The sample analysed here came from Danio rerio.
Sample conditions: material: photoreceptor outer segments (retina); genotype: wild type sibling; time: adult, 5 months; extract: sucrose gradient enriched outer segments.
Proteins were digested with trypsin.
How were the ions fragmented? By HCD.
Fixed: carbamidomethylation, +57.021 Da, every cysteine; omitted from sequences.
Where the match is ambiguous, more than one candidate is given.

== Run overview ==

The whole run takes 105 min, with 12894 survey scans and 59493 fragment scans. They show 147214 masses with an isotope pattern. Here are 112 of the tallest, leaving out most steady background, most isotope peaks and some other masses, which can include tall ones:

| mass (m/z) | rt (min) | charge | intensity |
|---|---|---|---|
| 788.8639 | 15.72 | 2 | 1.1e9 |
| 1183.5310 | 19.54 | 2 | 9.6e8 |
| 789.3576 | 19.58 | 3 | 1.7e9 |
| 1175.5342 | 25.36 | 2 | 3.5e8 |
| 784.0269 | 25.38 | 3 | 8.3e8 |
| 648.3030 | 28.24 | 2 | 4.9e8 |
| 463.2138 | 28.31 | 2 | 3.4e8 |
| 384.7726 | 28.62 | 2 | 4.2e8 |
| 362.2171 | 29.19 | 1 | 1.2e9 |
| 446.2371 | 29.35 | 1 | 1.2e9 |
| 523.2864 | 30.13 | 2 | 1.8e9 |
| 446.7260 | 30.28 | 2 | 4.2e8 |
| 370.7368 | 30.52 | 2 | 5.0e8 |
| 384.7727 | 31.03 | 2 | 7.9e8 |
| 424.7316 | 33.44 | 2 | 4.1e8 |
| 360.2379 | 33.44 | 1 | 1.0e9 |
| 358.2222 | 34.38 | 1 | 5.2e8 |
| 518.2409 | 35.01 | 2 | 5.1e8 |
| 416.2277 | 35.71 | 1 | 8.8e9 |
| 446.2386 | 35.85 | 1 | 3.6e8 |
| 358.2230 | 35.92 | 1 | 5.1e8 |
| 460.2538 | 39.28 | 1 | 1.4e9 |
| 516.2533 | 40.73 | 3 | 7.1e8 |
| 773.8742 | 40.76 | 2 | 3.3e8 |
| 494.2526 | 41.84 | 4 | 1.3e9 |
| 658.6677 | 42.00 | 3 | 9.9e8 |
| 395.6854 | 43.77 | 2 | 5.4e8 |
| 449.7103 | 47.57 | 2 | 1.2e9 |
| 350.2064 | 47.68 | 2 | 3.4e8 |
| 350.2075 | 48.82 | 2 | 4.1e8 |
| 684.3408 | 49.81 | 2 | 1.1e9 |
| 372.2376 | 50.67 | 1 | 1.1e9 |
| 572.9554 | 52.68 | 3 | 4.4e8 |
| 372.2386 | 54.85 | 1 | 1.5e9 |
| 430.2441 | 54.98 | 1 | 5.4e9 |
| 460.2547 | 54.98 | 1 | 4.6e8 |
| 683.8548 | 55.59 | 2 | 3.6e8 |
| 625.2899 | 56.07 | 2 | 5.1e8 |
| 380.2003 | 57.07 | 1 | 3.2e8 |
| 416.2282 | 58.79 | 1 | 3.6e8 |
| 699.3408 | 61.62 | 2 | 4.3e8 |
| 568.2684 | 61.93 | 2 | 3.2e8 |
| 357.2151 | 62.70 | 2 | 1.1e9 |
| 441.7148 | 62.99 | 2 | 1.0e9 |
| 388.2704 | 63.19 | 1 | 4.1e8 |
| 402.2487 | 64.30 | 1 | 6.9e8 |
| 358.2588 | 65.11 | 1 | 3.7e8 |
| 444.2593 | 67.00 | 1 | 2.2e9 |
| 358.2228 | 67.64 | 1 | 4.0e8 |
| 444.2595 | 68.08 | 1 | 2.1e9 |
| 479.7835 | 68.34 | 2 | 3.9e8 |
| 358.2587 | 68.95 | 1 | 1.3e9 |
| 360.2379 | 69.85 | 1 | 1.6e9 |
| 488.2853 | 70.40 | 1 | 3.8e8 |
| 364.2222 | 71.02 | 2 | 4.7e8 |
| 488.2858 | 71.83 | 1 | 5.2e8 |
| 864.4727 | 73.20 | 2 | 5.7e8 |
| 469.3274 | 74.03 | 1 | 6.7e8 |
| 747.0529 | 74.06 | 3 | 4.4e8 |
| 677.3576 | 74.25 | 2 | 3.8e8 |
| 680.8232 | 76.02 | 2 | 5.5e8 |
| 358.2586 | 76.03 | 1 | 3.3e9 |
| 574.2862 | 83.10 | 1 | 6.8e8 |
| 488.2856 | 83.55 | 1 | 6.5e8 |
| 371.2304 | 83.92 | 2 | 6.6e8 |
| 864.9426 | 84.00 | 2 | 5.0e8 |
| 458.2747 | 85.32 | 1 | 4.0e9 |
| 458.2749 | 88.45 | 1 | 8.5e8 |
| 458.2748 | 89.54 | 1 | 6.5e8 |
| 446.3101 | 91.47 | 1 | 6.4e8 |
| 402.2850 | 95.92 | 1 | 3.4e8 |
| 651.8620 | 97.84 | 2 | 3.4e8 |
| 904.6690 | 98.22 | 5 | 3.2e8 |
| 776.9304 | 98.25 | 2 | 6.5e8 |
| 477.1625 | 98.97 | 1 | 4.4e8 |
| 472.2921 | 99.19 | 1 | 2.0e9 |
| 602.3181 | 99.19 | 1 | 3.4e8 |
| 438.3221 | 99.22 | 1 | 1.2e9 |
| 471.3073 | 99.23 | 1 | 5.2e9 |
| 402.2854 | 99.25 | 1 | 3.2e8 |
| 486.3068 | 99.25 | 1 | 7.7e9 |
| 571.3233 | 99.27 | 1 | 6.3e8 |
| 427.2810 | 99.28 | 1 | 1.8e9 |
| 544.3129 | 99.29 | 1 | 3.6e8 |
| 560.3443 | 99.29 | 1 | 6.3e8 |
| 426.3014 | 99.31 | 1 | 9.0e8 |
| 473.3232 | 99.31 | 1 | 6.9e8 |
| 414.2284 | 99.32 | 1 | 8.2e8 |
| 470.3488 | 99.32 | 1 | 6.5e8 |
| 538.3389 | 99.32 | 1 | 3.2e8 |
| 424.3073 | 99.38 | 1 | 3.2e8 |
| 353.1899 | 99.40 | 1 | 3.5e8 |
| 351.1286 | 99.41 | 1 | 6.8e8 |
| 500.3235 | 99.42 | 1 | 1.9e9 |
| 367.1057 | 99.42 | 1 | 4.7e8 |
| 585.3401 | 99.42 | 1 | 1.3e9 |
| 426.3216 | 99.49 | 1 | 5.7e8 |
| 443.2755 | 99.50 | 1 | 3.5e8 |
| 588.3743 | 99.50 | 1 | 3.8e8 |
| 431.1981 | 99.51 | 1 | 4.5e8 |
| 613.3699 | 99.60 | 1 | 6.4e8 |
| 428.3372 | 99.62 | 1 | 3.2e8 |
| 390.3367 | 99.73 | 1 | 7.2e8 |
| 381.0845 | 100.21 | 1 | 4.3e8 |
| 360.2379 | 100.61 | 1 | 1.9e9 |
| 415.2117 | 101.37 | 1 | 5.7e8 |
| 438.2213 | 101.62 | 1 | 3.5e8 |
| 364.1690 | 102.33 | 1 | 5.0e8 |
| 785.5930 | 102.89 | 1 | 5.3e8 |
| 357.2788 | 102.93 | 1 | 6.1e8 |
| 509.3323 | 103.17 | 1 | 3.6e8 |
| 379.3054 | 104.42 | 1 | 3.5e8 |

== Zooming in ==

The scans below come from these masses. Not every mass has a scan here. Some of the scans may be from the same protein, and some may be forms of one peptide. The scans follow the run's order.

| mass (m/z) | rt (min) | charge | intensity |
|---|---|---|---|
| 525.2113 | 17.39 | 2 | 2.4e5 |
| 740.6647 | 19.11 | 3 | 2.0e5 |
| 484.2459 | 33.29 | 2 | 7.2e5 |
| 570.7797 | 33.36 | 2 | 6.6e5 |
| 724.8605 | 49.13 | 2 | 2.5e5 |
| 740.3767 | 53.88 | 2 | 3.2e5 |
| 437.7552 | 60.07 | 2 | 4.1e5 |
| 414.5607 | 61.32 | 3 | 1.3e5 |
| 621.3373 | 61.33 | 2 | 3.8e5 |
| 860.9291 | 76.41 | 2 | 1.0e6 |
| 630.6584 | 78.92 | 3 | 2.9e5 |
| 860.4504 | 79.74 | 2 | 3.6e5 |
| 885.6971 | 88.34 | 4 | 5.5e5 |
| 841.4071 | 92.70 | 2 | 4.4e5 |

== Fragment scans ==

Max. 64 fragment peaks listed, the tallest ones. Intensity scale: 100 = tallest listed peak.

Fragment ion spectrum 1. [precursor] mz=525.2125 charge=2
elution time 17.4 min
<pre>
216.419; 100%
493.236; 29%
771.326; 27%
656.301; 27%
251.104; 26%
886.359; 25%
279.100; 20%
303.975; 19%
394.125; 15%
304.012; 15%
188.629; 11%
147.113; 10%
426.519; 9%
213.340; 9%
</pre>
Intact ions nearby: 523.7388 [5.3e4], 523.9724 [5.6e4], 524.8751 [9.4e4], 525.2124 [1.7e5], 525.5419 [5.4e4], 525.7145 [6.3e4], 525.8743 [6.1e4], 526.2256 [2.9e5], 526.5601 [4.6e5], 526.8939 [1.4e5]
Hits:
- YDDYGSSSR, 0.99
From: RNA-binding motif protein, X chromosome (rbmx, Q7ZWA3)
Ions assigned: 493.236 y5 | 656.301 y6 | 771.326 y7 | 886.359 y8 | 279.100 b2 | 394.125 b3 | 251.104 a2

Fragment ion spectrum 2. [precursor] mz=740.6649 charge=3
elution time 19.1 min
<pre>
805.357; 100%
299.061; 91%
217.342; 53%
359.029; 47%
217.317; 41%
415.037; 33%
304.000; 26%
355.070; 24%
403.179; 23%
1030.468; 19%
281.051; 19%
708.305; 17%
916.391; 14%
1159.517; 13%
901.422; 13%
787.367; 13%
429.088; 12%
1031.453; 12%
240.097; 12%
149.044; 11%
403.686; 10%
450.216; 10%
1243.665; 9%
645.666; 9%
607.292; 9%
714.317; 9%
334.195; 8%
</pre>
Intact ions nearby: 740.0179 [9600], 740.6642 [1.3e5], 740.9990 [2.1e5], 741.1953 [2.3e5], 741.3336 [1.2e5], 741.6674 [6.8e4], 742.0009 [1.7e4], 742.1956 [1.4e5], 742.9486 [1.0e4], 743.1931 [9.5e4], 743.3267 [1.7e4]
Hits:
- KIEESEANEEQQPEESSEK, 0.90
From: a variant or close relative of Oxidation resistance protein 1 (oxr1a, A0A8M9PD70)
Ions assigned: 450.216 y4 | 708.305 y6 | 805.357 y7 | 403.179 y7++ | 901.422 b8 | 1030.468 b9 | 1159.517 b10 | 916.391 y8-NH3

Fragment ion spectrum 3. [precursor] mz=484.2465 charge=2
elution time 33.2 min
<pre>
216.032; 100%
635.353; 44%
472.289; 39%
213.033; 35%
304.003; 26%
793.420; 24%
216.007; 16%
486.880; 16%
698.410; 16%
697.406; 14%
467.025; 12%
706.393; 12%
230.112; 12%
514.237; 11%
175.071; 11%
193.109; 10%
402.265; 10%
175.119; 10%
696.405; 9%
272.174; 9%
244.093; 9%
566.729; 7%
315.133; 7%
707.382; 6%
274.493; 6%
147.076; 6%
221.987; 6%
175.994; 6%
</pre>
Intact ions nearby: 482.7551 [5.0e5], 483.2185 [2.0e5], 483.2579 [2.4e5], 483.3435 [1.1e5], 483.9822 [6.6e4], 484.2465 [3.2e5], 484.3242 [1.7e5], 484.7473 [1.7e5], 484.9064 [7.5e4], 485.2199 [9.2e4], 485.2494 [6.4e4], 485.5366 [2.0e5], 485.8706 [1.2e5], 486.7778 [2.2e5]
Hits:
- SSSAYSLPR, 0.99
From: RNA binding motif protein 4.2 (rbm4.2, Q803F7)
Ions assigned: 175.119 y1 | 272.174 y2 | 472.289 y4 | 635.353 y5 | 706.393 y6 | 793.420 y7 | 175.071 b2 | 244.093 b3-H2O | 315.133 b4-H2O | 147.076 a2

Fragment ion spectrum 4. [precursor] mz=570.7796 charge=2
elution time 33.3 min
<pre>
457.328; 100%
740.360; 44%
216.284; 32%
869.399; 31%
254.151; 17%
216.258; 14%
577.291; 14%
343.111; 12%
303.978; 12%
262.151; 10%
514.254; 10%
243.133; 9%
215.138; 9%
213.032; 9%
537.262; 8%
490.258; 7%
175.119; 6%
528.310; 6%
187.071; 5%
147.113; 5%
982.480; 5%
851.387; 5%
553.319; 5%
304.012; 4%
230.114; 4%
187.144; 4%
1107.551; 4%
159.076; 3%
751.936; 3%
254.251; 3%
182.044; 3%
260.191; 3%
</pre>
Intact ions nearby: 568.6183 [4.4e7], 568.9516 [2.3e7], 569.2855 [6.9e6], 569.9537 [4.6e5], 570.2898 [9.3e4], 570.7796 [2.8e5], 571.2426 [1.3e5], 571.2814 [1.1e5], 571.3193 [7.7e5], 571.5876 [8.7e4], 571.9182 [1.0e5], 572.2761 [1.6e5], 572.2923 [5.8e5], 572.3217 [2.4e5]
Hits:
- GTIEYSVESR, 0.99
From: Oxidation resistance protein 1 (oxr1a, A0A8M9PD70)
Ions assigned: 175.119 y1 | 262.151 y2 | 490.258 y4 | 577.291 y5 | 740.360 y6 | 869.399 y7 | 982.480 y8 | 159.076 b2 | 851.387 y7-H2O | 254.151 b3-H2O

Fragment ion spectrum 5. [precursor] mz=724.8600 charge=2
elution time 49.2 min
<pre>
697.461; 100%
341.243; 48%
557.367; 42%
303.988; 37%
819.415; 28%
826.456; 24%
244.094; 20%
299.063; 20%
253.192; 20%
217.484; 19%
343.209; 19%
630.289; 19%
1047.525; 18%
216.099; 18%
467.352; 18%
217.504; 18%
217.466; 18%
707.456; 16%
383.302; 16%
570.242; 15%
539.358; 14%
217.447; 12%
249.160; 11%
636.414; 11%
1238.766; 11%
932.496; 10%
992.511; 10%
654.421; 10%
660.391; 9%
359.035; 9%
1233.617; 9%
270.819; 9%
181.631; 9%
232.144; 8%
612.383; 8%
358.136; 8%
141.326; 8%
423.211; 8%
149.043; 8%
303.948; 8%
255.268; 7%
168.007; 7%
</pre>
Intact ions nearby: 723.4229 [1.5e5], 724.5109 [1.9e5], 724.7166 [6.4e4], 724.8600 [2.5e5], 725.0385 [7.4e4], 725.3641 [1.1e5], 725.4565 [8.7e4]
Hits:
- SQSVDIGSQGFPAR, 0.90
From: Oxidation resistance protein 1 (oxr1a, A0A8M9PD70)
Ions assigned: 343.209 y3 | 819.415 y8 | 932.496 y9 | 1047.525 y10 | 1233.617 y12 | 216.099 b2

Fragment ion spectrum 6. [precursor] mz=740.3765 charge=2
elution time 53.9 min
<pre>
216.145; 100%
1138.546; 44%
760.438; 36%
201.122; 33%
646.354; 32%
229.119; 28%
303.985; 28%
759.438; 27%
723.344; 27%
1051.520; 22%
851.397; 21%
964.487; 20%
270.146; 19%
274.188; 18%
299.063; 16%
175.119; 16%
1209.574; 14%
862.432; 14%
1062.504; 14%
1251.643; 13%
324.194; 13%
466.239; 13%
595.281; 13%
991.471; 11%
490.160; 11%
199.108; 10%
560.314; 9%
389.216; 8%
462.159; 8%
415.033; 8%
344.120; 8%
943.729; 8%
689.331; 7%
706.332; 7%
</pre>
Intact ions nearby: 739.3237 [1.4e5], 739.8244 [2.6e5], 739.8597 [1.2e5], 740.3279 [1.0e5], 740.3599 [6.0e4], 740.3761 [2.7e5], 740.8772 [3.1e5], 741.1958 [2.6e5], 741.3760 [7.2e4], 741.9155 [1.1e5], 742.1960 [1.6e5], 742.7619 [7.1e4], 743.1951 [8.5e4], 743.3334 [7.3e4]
Hits:
- EVLSSLQQEYQR, 0.99
From: Prefoldin subunit 6 (pfdn6, Q7SX94)
Ions assigned: 175.119 y1 | 466.239 y3 | 595.281 y4 | 723.344 y5 | 851.397 y6 | 964.487 y7 | 1051.520 y8 | 1138.546 y9 | 1251.643 y10 | 229.119 b2 | 324.194 b3-H2O | 201.122 a2
Likely interfering peptide: TPAFAESVTEGDVR/2 at m/z 739.86, with 199.108 b2 | 270.146 b3 | 274.188 y2 | 389.216 y3 | 862.432 y8 | 991.471 y9 | 1062.504 y10 | 1209.574 y11

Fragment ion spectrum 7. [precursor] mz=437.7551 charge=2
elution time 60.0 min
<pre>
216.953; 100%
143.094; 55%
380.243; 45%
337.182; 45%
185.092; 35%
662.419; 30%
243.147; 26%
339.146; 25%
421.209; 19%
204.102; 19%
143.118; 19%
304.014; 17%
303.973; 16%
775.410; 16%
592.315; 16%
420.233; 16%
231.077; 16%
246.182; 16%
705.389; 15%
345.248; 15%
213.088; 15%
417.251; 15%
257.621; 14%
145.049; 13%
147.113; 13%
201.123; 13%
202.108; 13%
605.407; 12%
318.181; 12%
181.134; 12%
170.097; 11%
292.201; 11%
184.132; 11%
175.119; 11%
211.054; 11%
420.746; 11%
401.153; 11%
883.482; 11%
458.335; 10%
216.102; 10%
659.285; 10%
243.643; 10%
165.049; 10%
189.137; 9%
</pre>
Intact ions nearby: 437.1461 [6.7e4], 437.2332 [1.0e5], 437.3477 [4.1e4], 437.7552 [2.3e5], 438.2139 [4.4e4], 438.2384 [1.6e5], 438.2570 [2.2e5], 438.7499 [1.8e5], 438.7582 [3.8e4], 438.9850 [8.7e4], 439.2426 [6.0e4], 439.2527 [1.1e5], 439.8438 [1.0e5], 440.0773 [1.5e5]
Hits:
- DPGFIVVK, 0.99
From: Oxidation resistance protein 1 (oxr1a, A0A8M9PD70)
Ions assigned: 147.113 y1 | 246.182 y2 | 345.248 y3 | 458.335 y4 | 605.407 y5 | 662.419 y6 | 380.243 y7++ | 213.088 b2 | 185.092 a2 | 318.181 internal GFI | 417.251 internal GFIV

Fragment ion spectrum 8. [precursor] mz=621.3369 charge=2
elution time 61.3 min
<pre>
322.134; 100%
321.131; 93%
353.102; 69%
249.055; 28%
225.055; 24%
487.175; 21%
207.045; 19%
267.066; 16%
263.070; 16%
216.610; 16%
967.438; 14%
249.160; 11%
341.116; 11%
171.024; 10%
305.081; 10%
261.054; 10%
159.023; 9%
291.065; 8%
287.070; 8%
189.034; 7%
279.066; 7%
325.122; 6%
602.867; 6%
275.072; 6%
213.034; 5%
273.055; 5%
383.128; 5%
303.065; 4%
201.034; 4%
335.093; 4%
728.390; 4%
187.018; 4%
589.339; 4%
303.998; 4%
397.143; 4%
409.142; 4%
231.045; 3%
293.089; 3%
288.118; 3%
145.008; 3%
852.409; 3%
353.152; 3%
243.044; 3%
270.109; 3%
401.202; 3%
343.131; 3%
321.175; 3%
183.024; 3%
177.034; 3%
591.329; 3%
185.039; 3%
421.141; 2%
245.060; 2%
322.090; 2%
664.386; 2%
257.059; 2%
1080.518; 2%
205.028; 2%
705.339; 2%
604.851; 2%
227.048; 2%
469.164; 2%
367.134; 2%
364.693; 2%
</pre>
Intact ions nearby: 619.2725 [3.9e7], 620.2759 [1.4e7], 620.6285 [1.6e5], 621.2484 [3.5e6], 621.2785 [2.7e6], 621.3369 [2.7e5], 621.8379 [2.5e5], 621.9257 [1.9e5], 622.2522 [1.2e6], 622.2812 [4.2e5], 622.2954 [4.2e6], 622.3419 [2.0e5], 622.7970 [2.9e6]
Hits:
- DTALLHGVLM(ox)R, 0.90
From: Glutathione synthetase (gss, Q5XJT8)
Ions assigned: 591.329 y5 | 728.390 y6 | 364.693 y6++ | 288.118 b3 | 401.202 b4 | 664.386 y6-CH4SO | 270.109 b3-H2O | 589.339 precursor-CH4SO++
Likely interfering peptide: YLDFSNDEIK/2 at m/z 622.30, with 705.339 y6 | 852.409 y7 | 967.438 y8 | 1080.518 y9

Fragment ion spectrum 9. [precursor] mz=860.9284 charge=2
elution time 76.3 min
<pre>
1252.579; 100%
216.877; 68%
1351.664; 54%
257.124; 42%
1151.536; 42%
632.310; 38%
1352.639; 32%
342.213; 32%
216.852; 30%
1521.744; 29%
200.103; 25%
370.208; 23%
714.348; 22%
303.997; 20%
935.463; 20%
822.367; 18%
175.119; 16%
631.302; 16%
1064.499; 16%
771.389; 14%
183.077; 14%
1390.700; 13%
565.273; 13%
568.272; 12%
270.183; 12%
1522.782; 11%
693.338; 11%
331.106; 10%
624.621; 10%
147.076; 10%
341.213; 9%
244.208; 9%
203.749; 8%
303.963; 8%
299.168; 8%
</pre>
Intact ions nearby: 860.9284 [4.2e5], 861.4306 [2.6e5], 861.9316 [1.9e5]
Hits:
- AQGLVTSELEQFQDR, 0.99
From: Protein FAM136A (fam136a, Q6PBU0)
Ions assigned: 175.119 y1 | 565.273 y4 | 693.338 y5 | 822.367 y6 | 935.463 y7 | 1064.499 y8 | 1151.536 y9 | 1252.579 y10 | 1351.664 y11 | 1521.744 y13 | 200.103 b2 | 257.124 b3 | 370.208 b4 | 183.077 b2-NH3 | 342.213 a4 | 270.183 internal GLV

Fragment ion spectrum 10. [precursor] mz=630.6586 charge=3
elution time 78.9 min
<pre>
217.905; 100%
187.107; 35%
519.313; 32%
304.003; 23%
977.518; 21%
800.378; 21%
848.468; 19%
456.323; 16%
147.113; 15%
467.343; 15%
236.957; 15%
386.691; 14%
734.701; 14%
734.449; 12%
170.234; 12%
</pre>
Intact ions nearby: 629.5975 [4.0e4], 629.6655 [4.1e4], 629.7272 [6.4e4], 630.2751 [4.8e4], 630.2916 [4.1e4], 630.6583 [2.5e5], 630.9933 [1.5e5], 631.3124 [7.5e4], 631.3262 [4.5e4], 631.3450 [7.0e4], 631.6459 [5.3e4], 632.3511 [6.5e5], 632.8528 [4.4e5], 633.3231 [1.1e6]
Hits:
- VSQNHSFLEDTLASTIK, 0.90
From: Glutathione synthetase (gss, Q5XJT8)
Ions assigned: 147.113 y1 | 519.313 y5 | 848.468 y8 | 977.518 y9 | 187.107 b2 | 800.378 b7

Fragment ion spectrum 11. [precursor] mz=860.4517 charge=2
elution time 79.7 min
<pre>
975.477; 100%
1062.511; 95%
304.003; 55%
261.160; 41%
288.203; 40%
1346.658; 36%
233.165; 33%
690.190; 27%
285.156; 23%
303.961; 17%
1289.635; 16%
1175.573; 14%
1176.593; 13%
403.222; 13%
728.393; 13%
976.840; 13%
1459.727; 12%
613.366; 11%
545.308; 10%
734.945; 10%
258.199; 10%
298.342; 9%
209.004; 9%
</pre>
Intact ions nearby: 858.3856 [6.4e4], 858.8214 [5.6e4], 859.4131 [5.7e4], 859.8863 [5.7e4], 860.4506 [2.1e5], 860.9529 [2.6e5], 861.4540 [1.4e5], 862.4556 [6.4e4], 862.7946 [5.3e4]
Hits:
- IFIGNLSPTSTADDLR, 0.99
From: RNA binding motif protein 4.2 (rbm4.2, Q803F7)
Ions assigned: 288.203 y2 | 975.477 y9 | 1062.511 y10 | 1289.635 y12 | 1346.658 y13 | 1459.727 y14 | 261.160 b2 | 545.308 b5 | 728.393 b7-NH3 | 233.165 a2 | 285.156 internal IGN

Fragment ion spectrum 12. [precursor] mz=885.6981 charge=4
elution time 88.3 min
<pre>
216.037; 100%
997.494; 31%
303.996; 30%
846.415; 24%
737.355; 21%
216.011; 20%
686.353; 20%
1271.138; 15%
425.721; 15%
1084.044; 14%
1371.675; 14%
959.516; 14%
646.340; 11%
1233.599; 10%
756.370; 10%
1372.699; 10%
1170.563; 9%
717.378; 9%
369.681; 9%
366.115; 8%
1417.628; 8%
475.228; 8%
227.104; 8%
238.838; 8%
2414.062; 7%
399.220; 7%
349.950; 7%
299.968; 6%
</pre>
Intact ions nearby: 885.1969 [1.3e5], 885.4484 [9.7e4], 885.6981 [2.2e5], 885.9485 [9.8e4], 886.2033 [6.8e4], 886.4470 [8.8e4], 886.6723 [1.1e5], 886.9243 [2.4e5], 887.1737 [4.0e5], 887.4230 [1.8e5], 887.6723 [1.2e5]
Hits:
- HGTSITASLEPETFKPNLNEPSDLLEAEQIEK selected as M+2, 0.60
- none of these, 0.40
From: Oxidation resistance protein 1 (oxr1a, A0A8M9PD70), if the peptide is right
Ions assigned: 646.340 y5 | 717.378 y6 | 846.415 y7 | 959.516 y8 | 1371.675 y12 | 686.353 y12++ | 1271.138 y22++ | 997.494 b10 | 1084.044 b20++ | 1233.599 b23++ | 737.355 b8-H2O | 425.721 b9-H2O++ | 227.104 internal EP

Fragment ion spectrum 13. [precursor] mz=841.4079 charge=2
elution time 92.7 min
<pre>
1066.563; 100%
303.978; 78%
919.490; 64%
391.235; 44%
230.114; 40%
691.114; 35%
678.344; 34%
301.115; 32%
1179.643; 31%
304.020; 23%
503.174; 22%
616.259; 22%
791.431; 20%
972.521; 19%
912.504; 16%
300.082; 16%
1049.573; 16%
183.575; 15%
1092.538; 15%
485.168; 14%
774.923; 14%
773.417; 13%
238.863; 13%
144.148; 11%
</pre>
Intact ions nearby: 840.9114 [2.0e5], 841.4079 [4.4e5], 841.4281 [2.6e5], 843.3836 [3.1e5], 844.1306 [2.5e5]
Hits:
- DSDGQIFGALASEPFK, 0.90
From: Oxidation resistance protein 1 (oxr1a, A0A8M9PD70)
Ions assigned: 391.235 y3 | 678.344 y6 | 791.431 y7 | 919.490 y9 | 1066.563 y10 | 1179.643 y11 | 503.174 b5 | 616.259 b6 | 773.417 y7-H2O | 300.082 b3-H2O | 485.168 b5-H2O | 301.115 internal DGQ

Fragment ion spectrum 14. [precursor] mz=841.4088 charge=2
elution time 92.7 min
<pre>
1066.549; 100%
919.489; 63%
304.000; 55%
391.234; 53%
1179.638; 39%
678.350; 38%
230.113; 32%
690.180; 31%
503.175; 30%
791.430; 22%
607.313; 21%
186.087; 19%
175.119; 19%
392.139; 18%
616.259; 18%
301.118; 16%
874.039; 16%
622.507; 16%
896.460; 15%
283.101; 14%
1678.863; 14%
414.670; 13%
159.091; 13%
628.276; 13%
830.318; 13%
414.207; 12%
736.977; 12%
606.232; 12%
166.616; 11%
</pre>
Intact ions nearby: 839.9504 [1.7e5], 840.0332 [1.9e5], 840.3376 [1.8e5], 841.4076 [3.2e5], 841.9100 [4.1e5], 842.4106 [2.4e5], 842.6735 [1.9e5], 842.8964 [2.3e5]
The same precursor as scan 13 and at about the same time. Recurring here: scan 13's b5, b6, y3, y6, y7, y9, y10 and y11.
Hits:
- DSDGQIFGALASEPFK, 0.90
From: Oxidation resistance protein 1 (oxr1a, A0A8M9PD70)
Ions assigned: 391.234 y3 | 607.313 y5 | 678.350 y6 | 791.430 y7 | 919.489 y9 | 1066.549 y10 | 1179.638 y11 | 503.175 b5 | 616.259 b6 | 186.087 internal GQ

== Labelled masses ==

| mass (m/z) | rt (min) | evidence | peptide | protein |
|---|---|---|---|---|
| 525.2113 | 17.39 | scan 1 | YDDYGSSSR | rbmx |
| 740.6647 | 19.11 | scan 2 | KIEESEANEEQQPEESSEK | a variant or close relative of oxr1a |
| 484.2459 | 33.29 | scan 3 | SSSAYSLPR | rbm4.2 |
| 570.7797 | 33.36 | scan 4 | GTIEYSVESR | oxr1a |
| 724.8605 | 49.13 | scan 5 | SQSVDIGSQGFPAR | oxr1a |
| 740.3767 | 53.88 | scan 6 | EVLSSLQQEYQR | pfdn6 |
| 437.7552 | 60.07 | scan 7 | DPGFIVVK | oxr1a |
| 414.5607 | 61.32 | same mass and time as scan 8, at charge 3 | DTALLHGVLM(ox)R | gss |
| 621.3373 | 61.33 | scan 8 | DTALLHGVLM(ox)R | gss |
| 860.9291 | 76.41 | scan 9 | AQGLVTSELEQFQDR | fam136a |
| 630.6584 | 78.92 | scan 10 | VSQNHSFLEDTLASTIK | gss |
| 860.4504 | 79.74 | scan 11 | IFIGNLSPTSTADDLR | rbm4.2 |
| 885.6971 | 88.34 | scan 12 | HGTSITASLEPETFKPNLNEPSDLLEAEQIEK selected as M+2 (uncertain) | oxr1a, if the peptide is right |
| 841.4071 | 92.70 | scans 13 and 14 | DSDGQIFGALASEPFK | oxr1a |

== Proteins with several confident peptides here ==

- Scans 2, 4, 5, 7, 13 and 14: 5 peptides of Oxidation resistance protein 1 (oxr1a, A0A8M9PD70) or of its close relatives. Scan 12 may belong here too.
- Scans 3 and 11: 2 peptides of RNA binding motif protein 4.2 (rbm4.2, Q803F7). These scans cover residues 4-19 and 364-372 of its 385 residues.
- Scans 8 and 10: 2 peptides of Glutathione synthetase (gss, Q5XJT8). These scans cover residues 24-34 and 79-95 of its 475 residues.